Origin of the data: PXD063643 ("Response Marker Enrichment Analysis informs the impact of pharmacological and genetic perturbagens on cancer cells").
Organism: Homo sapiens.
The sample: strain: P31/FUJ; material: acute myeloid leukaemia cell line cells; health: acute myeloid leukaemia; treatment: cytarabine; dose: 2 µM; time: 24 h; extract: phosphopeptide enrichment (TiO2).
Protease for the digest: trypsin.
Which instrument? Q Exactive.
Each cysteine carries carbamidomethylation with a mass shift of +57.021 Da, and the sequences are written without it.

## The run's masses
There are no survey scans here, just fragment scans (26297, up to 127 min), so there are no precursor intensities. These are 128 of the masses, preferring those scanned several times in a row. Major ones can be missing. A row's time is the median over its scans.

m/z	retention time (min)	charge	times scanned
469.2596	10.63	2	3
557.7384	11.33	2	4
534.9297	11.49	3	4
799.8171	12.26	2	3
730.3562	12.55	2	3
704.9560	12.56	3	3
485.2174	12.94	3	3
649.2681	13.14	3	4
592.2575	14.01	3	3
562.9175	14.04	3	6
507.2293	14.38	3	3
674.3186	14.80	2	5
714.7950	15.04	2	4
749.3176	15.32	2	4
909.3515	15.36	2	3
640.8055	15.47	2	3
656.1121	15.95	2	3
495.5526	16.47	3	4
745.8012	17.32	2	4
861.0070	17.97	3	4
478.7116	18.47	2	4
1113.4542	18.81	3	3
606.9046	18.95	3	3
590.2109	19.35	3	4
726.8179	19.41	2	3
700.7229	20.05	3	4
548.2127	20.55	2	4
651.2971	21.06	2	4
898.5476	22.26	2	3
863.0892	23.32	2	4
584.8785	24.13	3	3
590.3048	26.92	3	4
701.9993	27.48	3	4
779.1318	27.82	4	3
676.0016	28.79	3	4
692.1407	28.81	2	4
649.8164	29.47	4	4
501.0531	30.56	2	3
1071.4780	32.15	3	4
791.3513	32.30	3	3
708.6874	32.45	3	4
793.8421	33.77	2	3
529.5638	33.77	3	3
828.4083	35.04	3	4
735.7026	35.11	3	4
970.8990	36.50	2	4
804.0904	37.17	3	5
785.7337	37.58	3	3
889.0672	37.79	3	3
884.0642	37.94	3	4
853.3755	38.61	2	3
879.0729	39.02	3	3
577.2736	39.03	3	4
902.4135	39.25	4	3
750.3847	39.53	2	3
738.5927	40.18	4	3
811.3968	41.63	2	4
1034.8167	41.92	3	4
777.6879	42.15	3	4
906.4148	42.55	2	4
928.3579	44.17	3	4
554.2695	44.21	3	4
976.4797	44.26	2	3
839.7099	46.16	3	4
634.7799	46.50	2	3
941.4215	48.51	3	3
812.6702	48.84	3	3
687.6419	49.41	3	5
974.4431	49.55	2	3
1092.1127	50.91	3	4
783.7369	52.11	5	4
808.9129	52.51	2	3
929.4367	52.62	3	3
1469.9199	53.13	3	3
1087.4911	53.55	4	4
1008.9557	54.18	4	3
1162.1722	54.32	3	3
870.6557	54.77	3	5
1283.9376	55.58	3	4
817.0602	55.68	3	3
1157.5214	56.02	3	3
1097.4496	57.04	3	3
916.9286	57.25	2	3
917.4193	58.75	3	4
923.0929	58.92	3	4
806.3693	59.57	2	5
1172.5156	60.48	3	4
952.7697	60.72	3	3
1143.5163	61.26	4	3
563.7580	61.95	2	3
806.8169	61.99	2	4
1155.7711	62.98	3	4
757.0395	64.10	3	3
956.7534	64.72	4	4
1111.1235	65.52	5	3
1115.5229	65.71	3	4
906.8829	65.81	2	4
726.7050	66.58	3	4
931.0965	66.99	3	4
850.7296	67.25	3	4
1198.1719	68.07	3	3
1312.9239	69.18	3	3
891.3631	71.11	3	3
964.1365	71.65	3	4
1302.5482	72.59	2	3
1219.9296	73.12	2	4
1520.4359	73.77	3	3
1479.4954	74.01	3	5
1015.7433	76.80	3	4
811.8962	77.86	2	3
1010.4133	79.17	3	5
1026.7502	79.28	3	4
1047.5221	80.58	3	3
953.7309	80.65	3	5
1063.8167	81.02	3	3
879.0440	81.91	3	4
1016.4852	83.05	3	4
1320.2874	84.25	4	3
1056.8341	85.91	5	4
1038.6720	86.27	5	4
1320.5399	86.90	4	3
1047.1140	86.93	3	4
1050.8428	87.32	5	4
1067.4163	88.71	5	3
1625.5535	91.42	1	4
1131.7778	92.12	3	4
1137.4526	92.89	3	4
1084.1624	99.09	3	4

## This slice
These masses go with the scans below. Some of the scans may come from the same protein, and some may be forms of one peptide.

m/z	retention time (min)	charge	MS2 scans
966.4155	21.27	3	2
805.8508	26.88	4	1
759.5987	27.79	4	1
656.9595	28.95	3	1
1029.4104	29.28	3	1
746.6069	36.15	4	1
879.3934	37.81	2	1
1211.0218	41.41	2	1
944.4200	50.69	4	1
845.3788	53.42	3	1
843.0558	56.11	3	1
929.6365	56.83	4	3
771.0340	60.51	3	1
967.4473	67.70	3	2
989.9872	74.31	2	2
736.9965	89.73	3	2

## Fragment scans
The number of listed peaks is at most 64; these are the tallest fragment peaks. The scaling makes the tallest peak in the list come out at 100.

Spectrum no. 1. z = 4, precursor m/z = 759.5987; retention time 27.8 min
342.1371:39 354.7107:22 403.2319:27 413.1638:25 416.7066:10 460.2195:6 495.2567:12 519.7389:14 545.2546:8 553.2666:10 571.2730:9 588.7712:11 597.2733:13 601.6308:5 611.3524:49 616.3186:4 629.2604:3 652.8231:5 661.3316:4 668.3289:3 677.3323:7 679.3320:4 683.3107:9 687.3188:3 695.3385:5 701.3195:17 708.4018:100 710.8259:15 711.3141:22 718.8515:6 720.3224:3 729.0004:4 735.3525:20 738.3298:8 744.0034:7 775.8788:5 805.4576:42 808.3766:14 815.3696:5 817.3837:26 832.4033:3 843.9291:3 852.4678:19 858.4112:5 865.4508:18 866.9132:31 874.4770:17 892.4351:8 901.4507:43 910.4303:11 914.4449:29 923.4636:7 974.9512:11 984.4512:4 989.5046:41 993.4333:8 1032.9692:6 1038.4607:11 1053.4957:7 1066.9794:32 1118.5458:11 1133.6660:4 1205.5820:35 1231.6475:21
Ranked matches:
  HNIAGTTHSGAEKDVDVSEDS(ph)PPPLPER | 0.99
Source protein: Tyrosine-protein phosphatase non-receptor type 12 (PTPN12, Q05209)
Peak annotations:
| m/z | ion |
|---|---|
| 354.7107 | y6++ |
| 403.2319 | y7++ |
| 416.7066 | b8++ |
| 460.2195 | b9++ |
| 495.2567 | y9-H3PO4++ |
| 545.2546 | b16+++ |
| 588.7712 | b12++ |
| 611.3524 | y5+ |
| 652.8231 | b13++ |
| 677.3323 | b7-H2O+ |
| 687.3188 | y18+++ |
| 695.3385 | b7+ |
| 701.3195 | b14-H2O++ |
| 708.4018 | y6+ |
| 805.4576 | y7+ |
| 808.3766 | b16-H2O++ |
| 815.3696 | b8-NH3+ |
| 817.3837 | b16++ |
| 832.4033 | b8+ |
| 858.4112 | b17-NH3++ |
| 866.9132 | b17++ |
| 874.4770 | y8-H3PO4+ |
| 910.4303 | b18++ |
| 974.9512 | b19++ |
| 989.5046 | y9-H3PO4+ |
| 1053.4957 | y20-H3PO4++ |
| 1066.9794 | b21-H3PO4++ |
| 1118.5458 | y10-H3PO4+ |
| 1205.5820 | y11-H3PO4+ |

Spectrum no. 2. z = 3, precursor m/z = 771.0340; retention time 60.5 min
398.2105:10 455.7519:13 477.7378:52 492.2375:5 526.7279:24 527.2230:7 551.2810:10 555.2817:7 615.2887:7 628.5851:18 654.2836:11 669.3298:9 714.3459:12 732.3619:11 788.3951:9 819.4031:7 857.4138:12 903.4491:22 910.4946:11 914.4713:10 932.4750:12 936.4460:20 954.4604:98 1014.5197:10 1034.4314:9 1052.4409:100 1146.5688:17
Ranked matches:
  VGSPLDYSLVDLPSTNGQS(ph)PGK | 0.80
  VGSPLDYSLVDLPS(ph)TNGQSPGK | 0.10
The peaks do not settle the modification site.
Source protein: Remodeling and spacing factor 1 (RSF1, Q96T23)
Peak annotations (first sequence):
| m/z | ion |
|---|---|
| 477.7378 | y10-H3PO4++ |
| 526.7279 | y10++ |
| 551.2810 | b6-H2O+ |
| 555.2817 | y6-H3PO4+ |
| 669.3298 | y7-H3PO4+ |
| 714.3459 | b7-H2O+ |
| 732.3619 | b7+ |
| 819.4031 | b8+ |
| 857.4138 | y9-H3PO4+ |
| 914.4713 | b9-H2O+ |
| 932.4750 | b9+ |
| 954.4604 | y10-H3PO4+ |
| 1034.4314 | y10-H2O+ |
| 1052.4409 | y10+ |
| 1146.5688 | b11+ |

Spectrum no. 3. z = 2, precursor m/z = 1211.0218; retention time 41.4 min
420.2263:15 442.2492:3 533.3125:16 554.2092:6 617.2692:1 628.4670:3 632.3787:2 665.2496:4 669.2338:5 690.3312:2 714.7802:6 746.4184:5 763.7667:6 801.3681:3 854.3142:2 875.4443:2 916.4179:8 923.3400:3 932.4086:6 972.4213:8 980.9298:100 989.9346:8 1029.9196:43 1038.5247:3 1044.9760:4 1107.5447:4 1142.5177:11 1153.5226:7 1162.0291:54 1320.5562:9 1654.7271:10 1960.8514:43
Ranked matches:
  FSKPPEDDDANS(ph)YENVLICK | 0.99
Source protein: Linker for activation of T-cells family member 2 (LAT2, Q9GZY6)
Peak annotations:
| m/z | ion |
|---|---|
| 420.2263 | y3+ |
| 442.2492 | b4-H2O+ |
| 533.3125 | y4+ |
| 554.2092 | internal PPEDD |
| 632.3787 | y5+ |
| 669.2338 | internal PPEDDD |
| 746.4184 | y6+ |
| 801.3681 | b7+ |
| 932.4086 | y16-H3PO4++ |
| 980.9298 | y17-H3PO4++ |
| 1029.9196 | y17++ |
| 1038.5247 | y8+ |
| 1044.9760 | y18-H3PO4++ |
| 1107.5447 | y9-H3PO4+ |
| 1162.0291 | prec-H3PO4++ |
| 1960.8514 | y17-H3PO4+ |

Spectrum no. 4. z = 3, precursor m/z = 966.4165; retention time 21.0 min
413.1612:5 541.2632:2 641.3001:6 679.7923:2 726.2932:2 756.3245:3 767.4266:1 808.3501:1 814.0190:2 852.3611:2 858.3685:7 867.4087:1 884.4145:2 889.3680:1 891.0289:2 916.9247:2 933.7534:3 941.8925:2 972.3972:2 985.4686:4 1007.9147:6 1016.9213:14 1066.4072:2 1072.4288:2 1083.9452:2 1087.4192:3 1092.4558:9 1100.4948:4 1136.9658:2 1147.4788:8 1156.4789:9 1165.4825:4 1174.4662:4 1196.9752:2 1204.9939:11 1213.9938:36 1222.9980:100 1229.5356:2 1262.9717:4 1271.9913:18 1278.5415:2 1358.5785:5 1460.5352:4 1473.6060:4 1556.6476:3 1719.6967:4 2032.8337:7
Ranked matches:
  LLKPGEEPS(ph)EYTDEEDTKDHNKQD | 0.50
  LLKPGEEPSEYT(ph)DEEDTKDHNKQD | 0.40
The peaks do not settle the modification site.
Source protein: Membrane-associated progesterone receptor component 2 (PGRMC2, O15173)
Peak annotations (first sequence):
| m/z | ion |
|---|---|
| 641.3001 | y5+ |
| 679.7923 | y11++ |
| 756.3245 | y6+ |
| 767.4266 | b7+ |
| 884.4145 | y7+ |
| 891.0289 | y22+++ |
| 933.7534 | prec-H3PO4+++ |
| 985.4686 | y8+ |
| 1016.9213 | y17-H3PO4++ |
| 1100.4948 | y9+ |
| 1174.4662 | y20-H3PO4++ |
| 1222.9980 | y21-H3PO4++ |
| 1229.5356 | y10+ |
| 1262.9717 | y21-H2O++ |
| 1271.9913 | y21++ |
| 1358.5785 | y11+ |
| 1473.6060 | y12+ |
| 1556.6476 | y13-H2O+ |
| 1719.6967 | y14-H2O+ |
| 2032.8337 | y17-H3PO4+ |

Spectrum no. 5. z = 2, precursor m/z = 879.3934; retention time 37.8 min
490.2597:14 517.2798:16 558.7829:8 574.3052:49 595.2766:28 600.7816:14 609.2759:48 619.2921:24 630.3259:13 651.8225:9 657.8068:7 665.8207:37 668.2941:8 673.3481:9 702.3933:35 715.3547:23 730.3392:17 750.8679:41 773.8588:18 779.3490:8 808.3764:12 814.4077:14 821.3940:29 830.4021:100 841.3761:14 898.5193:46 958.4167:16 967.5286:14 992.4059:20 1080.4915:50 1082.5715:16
Ranked matches:
  LSDDFDS(ph)PVKGPLCK | 0.99
Source protein: Remodeling and spacing factor 1 (RSF1, Q96T23)
Peak annotations:
| m/z | ion |
|---|---|
| 517.2798 | y4+ |
| 574.3052 | y5+ |
| 702.3933 | y6+ |
| 730.3392 | y13-H3PO4++ |
| 773.8588 | y14-H3PO4++ |
| 779.3490 | y13++ |
| 830.4021 | prec-H3PO4++ |
| 898.5193 | y8+ |
| 958.4167 | b9-H3PO4+ |
| 967.5286 | y9-H3PO4+ |
| 1082.5715 | y10-H3PO4+ |

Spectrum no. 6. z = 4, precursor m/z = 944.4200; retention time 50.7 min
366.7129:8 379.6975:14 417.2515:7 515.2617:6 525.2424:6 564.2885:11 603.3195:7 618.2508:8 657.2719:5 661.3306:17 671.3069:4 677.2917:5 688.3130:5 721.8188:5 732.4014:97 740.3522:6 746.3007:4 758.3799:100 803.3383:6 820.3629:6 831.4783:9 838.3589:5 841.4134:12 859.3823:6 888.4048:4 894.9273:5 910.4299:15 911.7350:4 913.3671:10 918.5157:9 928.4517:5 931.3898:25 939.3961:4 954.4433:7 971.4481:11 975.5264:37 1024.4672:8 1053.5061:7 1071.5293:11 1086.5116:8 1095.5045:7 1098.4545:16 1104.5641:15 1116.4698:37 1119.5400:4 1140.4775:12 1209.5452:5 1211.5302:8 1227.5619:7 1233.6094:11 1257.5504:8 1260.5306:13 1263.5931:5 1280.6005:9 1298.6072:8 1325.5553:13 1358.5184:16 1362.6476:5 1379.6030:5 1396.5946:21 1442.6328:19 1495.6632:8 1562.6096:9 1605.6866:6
Ranked matches:
  GQPGNAYDGAGQPSAAYLSMSQGAVANANST(ph)PPPYER | 0.90
Source protein: RNA-binding protein 14 (RBM14, Q96PK6)
Peak annotations:
| m/z | ion |
|---|---|
| 379.6975 | y6++ |
| 525.2424 | b6+ |
| 564.2885 | y4+ |
| 603.3195 | internal PSAAYL |
| 618.2508 | internal PGNAYD |
| 661.3306 | y5+ |
| 688.3130 | b7+ |
| 758.3799 | y6+ |
| 803.3383 | b8+ |
| 841.4134 | y7-H3PO4+ |
| 913.3671 | b10-H2O+ |
| 928.4517 | y8-H3PO4+ |
| 931.3898 | b10+ |
| 939.3961 | y7+ |
| 1098.4545 | b12-H2O+ |
| 1116.4698 | b12+ |
| 1140.4775 | y9+ |
| 1211.5302 | y10+ |
| 1227.5619 | y11-H3PO4+ |
| 1298.6072 | y12-H3PO4+ |
| 1325.5553 | y11+ |
| 1396.5946 | y12+ |
| 1442.6328 | b16+ |
| 1495.6632 | y13+ |
| 1605.6866 | b17+ |

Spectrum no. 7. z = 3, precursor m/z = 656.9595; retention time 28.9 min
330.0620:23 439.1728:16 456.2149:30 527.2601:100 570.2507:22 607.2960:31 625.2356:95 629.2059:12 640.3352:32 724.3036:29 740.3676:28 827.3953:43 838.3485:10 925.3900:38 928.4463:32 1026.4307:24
Ranked matches:
  GTENGVNGTLTSNVADS(ph)PR | 0.90
Source protein: Translocating chain-associated membrane protein 1 (TRAM1, Q15629)
Peak annotations:
| m/z | ion |
|---|---|
| 439.1728 | y3+ |
| 456.2149 | y4-H3PO4+ |
| 527.2601 | y5-H3PO4+ |
| 625.2356 | y5+ |
| 724.3036 | y6+ |
| 740.3676 | y7-H3PO4+ |
| 827.3953 | y8-H3PO4+ |
| 838.3485 | y7+ |
| 925.3900 | y8+ |
| 928.4463 | y9-H3PO4+ |
| 1026.4307 | y9+ |

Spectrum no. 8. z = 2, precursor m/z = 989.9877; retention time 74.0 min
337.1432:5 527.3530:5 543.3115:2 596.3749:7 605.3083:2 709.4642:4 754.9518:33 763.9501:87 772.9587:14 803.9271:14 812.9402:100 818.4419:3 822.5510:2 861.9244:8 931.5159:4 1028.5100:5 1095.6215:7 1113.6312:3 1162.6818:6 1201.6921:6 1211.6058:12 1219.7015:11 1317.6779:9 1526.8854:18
Ranked matches:
  MNLRRFIAY(ph)QETVEK with an M+1 precursor | 0.45
  MNLRRFIAYQET(ph)VEK with an M+1 precursor | 0.15
The peaks do not settle the modification site.
Source protein: HEAT repeat-containing protein 3 (HEATR3, Q7Z4Q2), if the peptide is right
Peak annotations (first sequence):
| m/z | ion |
|---|---|
| 605.3083 | y5+ |
| 818.4419 | b6+ |
| 931.5159 | b7+ |

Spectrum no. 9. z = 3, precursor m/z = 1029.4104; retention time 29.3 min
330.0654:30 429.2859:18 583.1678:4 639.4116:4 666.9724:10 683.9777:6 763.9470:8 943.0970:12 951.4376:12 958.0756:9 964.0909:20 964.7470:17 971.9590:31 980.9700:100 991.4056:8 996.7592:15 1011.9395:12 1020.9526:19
Ranked matches:
  GRLDSSEMDHSENEDYTM(ox)S(ph)S(ph)PLPGKK | 0.10
  GRLDSSEMDHS(ph)ENEDYTM(ox)SS(ph)PLPGKK | 0.10
  GRLDSSEMDHSENEDY(ph)TM(ox)SS(ph)PLPGKK | 0.05
  GRLDSSEMDHSENEDYT(ph)M(ox)SS(ph)PLPGKK | 0.05
The peaks do not settle the modification site.
Source protein: Sister chromatid cohesion protein PDS5 homolog B (PDS5B, Q9NTI5), if the peptide is right
Peak annotations (first sequence):
| m/z | ion |
|---|---|
| 429.2859 | y4+ |
| 639.4116 | y6+ |
| 991.4056 | b9+ |
| 996.7592 | prec-H3PO4+++ |

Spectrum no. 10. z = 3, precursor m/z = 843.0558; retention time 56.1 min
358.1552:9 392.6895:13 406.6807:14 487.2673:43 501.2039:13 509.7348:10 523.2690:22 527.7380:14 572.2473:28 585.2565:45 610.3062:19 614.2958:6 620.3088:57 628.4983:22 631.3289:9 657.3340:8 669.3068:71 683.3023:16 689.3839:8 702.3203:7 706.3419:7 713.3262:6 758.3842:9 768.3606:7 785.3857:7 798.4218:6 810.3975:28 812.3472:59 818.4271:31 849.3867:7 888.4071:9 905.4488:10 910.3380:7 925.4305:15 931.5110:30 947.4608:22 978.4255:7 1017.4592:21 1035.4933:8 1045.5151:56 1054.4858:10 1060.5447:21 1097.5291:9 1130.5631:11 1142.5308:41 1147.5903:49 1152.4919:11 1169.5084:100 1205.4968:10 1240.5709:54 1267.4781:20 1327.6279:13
Ranked matches:
  RNDDIS(ph)ELEDLSELEDLKDAK | 0.99
Source protein: SWI/SNF-related matrix-associated actin-dependent regulator of chromatin subfamily A containing DEAD/H box 1 (SMARCAD1, Q9H4L7)
Peak annotations:
| m/z | ion |
|---|---|
| 406.6807 | b7-H3PO4++ |
| 501.2039 | b4+ |
| 527.7380 | b9-H3PO4++ |
| 585.2565 | b10-H3PO4++ |
| 614.2958 | b5+ |
| 683.3023 | b6-H3PO4+ |
| 689.3839 | y6+ |
| 810.3975 | prec-H3PO4+++ |
| 812.3472 | b7-H3PO4+ |
| 818.4271 | y7+ |
| 910.3380 | b7+ |
| 925.4305 | b8-H3PO4+ |
| 931.5110 | y8+ |
| 1054.4858 | b9-H3PO4+ |
| 1060.5447 | y9+ |
| 1130.5631 | y10-NH3+ |
| 1147.5903 | y10+ |
| 1169.5084 | b10-H3PO4+ |
| 1267.4781 | b10+ |

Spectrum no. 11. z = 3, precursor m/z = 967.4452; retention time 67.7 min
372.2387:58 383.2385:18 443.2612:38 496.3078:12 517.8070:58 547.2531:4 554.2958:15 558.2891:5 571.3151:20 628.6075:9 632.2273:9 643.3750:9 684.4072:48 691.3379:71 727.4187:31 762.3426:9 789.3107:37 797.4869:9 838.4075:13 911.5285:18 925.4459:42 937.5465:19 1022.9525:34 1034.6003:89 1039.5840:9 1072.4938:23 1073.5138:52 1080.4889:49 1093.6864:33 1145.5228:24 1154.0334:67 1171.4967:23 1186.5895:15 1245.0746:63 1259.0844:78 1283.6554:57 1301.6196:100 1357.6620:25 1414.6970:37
Ranked matches:
  TVLS(ph)LFDEEEDKMEDQNIIQAPQK | 0.98
Source protein: WASH complex subunit 2A (WASHC2A, Q641Q2) (or a close relative)
Peak annotations:
| m/z | ion |
|---|---|
| 443.2612 | y4+ |
| 496.3078 | b5-H3PO4+ |
| 554.2958 | y5-NH3+ |
| 571.3151 | y5+ |
| 643.3750 | b6-H3PO4+ |
| 684.4072 | y6+ |
| 797.4869 | y7+ |
| 911.5285 | y8+ |
| 1039.5840 | y9+ |
| 1080.4889 | y18++ |
| 1145.5228 | b10-H3PO4+ |
| 1154.0334 | y19++ |
| 1245.0746 | y21-H3PO4++ |
| 1283.6554 | y11+ |
| 1301.6196 | y22-H3PO4++ |
| 1414.6970 | y12+ |

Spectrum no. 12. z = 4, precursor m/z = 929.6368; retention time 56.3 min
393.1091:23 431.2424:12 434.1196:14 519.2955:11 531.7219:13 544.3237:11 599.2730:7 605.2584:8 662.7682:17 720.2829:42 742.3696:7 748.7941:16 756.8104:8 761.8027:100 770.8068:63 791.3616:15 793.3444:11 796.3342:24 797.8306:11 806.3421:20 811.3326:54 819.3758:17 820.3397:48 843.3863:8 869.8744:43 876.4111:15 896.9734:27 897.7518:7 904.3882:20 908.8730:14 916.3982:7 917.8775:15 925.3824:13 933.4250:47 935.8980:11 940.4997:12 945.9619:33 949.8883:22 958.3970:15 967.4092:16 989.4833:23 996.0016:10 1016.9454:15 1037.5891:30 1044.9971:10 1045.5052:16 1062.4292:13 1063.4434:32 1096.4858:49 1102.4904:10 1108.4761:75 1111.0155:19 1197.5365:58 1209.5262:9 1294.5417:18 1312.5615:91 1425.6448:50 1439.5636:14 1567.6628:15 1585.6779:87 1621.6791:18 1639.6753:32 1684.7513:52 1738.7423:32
Ranked matches:
  S(ph)PQPPVEEEDEHFDDTVVCLDTYNCDLHFK | 0.85
  SPQPPVEEEDEHFDDT(ph)VVCLDTYNCDLHFK | 0.05
The peaks do not settle the modification site.
Source protein: Heterogeneous nuclear ribonucleoprotein U (HNRNPU, Q00839)
Peak annotations (first sequence):
| m/z | ion |
|---|---|
| 431.2424 | y3+ |
| 519.2955 | internal PQPPV |
| 544.3237 | y4+ |
| 599.2730 | y9++ |
| 793.3444 | y12++ |
| 819.3758 | y6+ |
| 916.3982 | y7-NH3+ |
| 917.8775 | b16-H3PO4++ |
| 925.3824 | prec-NH3++++ |
| 933.4250 | y7+ |
| 967.4092 | b17-H3PO4++ |
| 1016.9454 | b18-H3PO4++ |
| 1096.4858 | y8+ |
| 1108.4761 | y27+++ |
| 1197.5365 | y9+ |
| 1294.5417 | y10-H2O+ |
| 1312.5615 | y10+ |
| 1425.6448 | y11+ |
| 1567.6628 | y12-H2O+ |
| 1585.6779 | y12+ |
| 1684.7513 | y13+ |

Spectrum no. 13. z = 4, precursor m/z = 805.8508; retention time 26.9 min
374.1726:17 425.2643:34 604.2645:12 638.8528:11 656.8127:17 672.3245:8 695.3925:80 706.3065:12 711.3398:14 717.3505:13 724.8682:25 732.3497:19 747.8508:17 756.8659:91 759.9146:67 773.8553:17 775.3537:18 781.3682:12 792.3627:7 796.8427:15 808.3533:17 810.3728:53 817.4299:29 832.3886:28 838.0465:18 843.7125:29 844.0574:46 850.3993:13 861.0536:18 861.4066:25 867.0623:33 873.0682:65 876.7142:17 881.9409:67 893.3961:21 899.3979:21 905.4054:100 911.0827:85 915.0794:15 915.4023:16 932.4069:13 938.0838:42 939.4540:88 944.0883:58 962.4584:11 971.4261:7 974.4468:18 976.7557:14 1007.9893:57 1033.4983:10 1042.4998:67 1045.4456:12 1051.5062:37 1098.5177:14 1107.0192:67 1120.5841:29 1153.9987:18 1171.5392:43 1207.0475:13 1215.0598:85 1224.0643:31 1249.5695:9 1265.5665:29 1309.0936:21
Ranked matches:
  EYVNSTSEES(ph)HDEDEIRPVQQQDLHR | 0.90
  EYVNSTS(ph)EESHDEDEIRPVQQQDLHR | 0.05
The peaks do not settle the modification site.
Source protein: Outer mitochondrial transmembrane helix translocase (ATAD1, Q8NBU5)
Peak annotations (first sequence):
| m/z | ion |
|---|---|
| 374.1726 | b3-H2O+ |
| 425.2643 | y3+ |
| 638.8528 | y10++ |
| 672.3245 | y16+++ |
| 695.3925 | y11++ |
| 759.9146 | y12++ |
| 781.3682 | prec-H3PO4++++ |
| 817.4299 | y13++ |
| 876.7142 | y21+++ |
| 881.9409 | y14++ |
| 939.4540 | y15++ |
| 976.7557 | y24+++ |
| 1007.9893 | y16++ |
| 1042.4998 | y17-H3PO4++ |
| 1107.0192 | y18-H3PO4++ |
| 1120.5841 | y9+ |
| 1171.5392 | y19-H3PO4++ |
| 1215.0598 | y20-H3PO4++ |
| 1265.5665 | y21-H3PO4++ |
| 1309.0936 | y22-H3PO4++ |

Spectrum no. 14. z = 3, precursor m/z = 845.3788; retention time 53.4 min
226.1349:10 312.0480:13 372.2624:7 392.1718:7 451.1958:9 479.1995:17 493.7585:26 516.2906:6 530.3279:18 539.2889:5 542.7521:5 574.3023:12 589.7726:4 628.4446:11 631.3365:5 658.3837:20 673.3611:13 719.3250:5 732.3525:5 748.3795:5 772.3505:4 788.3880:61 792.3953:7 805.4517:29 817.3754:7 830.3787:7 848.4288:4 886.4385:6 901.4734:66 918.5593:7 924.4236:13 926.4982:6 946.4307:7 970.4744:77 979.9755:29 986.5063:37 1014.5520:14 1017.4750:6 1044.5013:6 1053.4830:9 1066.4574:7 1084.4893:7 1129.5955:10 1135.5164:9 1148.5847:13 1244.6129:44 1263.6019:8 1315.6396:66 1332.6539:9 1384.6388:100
Ranked matches:
  SPM(ox)FPALGEASS(ph)DDDLFQSAKPK | 0.45
  SPM(ox)FPALGEAS(ph)SDDDLFQSAKPK | 0.40
  S(ph)PM(ox)FPALGEASSDDDLFQSAKPK | 0.10
The peaks do not settle the modification site.
Source protein: WASH complex subunit 2A (WASHC2A, Q641Q2) (or a close relative)
Peak annotations (first sequence):
| m/z | ion |
|---|---|
| 372.2624 | y3+ |
| 451.1958 | a4+ |
| 479.1995 | b4+ |
| 530.3279 | y5+ |
| 658.3837 | y6+ |
| 805.4517 | y7+ |
| 817.3754 | b8+ |
| 946.4307 | b9+ |
| 1017.4750 | b10+ |
| 1148.5847 | y10+ |
| 1263.6019 | y11+ |
| 1332.6539 | y12-H3PO4+ |

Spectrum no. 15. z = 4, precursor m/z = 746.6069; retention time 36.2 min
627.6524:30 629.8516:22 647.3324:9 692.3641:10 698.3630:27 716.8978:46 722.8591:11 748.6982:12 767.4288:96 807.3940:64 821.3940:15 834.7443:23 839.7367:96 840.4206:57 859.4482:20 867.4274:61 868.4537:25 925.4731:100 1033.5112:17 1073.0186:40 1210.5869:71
Ranked matches:
  VSVT(ph)PPEESQNSDTPPRPDRLPLDEK | 0.55
  VS(ph)VTPPEESQNSDTPPRPDRLPLDEK | 0.35
The peaks do not settle the modification site.
Source protein: Tyrosine-protein phosphatase non-receptor type 12 (PTPN12, Q05209)
Peak annotations (first sequence):
| m/z | ion |
|---|---|
| 692.3641 | b7-H3PO4+ |
| 716.8978 | y12++ |
| 767.4288 | y13++ |
| 807.3940 | y21+++ |
| 839.7367 | y22+++ |
| 859.4482 | y15-H2O++ |
| 868.4537 | y15++ |
| 925.4731 | y16++ |
| 1210.5869 | y21++ |

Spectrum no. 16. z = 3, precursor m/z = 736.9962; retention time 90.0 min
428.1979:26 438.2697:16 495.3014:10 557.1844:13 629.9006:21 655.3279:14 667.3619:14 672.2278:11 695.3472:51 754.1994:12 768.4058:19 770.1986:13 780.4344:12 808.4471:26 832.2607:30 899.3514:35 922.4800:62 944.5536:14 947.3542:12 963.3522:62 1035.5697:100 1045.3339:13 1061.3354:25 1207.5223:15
Ranked matches:
  GLGLPGCIPGLLPENS(ph)M(ox)DCI | 0.90
Source protein: Histone chaperone ASF1B (ASF1B, Q9NVP2)
Peak annotations:
| m/z | ion |
|---|---|
| 428.1979 | internal LPGC |
| 438.2697 | b5+ |
| 495.3014 | b6+ |
| 655.3279 | b7+ |
| 768.4058 | b8+ |
| 922.4800 | b10+ |
| 963.3522 | y8-H3PO4+ |
| 1035.5697 | b11+ |
| 1061.3354 | y8+ |

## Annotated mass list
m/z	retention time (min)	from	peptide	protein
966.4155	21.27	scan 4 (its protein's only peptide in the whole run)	LLKPGEEPS(ph)EYTDEEDTKDHNKQD (site uncertain)	PGRMC2 (rests on one peptide)
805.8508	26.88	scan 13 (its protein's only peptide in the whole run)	EYVNSTSEES(ph)HDEDEIRPVQQQDLHR (site uncertain)	ATAD1 (rests on one peptide)
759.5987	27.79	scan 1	HNIAGTTHSGAEKDVDVSEDS(ph)PPPLPER	PTPN12
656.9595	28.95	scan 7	GTENGVNGTLTSNVADS(ph)PR	TRAM1
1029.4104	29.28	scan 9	GRLDSSEMDHSENEDYTM(ox)S(ph)S(ph)PLPGKK (only a guess)	PDS5B, if the peptide is right
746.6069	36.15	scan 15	VSVT(ph)PPEESQNSDTPPRPDRLPLDEK (site uncertain)	PTPN12
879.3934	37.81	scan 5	LSDDFDS(ph)PVKGPLCK	RSF1
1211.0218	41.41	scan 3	FSKPPEDDDANS(ph)YENVLICK	LAT2
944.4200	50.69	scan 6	GQPGNAYDGAGQPSAAYLSMSQGAVANANST(ph)PPPYER	RBM14
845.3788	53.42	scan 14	SPM(ox)FPALGEASS(ph)DDDLFQSAKPK (site uncertain)	WASHC2A (or a close relative)
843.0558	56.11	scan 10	RNDDIS(ph)ELEDLSELEDLKDAK	SMARCAD1
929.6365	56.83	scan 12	S(ph)PQPPVEEEDEHFDDTVVCLDTYNCDLHFK (site uncertain)	HNRNPU
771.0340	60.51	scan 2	VGSPLDYSLVDLPSTNGQS(ph)PGK (site uncertain)	RSF1
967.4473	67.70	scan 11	TVLS(ph)LFDEEEDKMEDQNIIQAPQK	WASHC2A (or a close relative)
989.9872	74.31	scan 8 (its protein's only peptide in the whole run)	MNLRRFIAY(ph)QETVEK with an M+1 precursor (only a guess)	HEATR3, if the peptide is right (rests on one peptide)
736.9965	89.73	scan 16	GLGLPGCIPGLLPENS(ph)M(ox)DCI	ASF1B

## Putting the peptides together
- Scans 1 and 15: 2 peptides of Tyrosine-protein phosphatase non-receptor type 12 (PTPN12, Q05209). These scans cover residues 506-531 and 653-680 of its 780 residues.
- Scans 2 and 5: 2 peptides of Remodeling and spacing factor 1 (RSF1, Q96T23). These scans cover residues 391-405 and 1357-1378 of its 1441 residues.
- Scans 11 and 14: 2 peptides of WASH complex subunit 2A (WASHC2A, Q641Q2). These scans cover residues 799-822 and 1169-1191 of its 1341 residues. Each could also come from a close relative.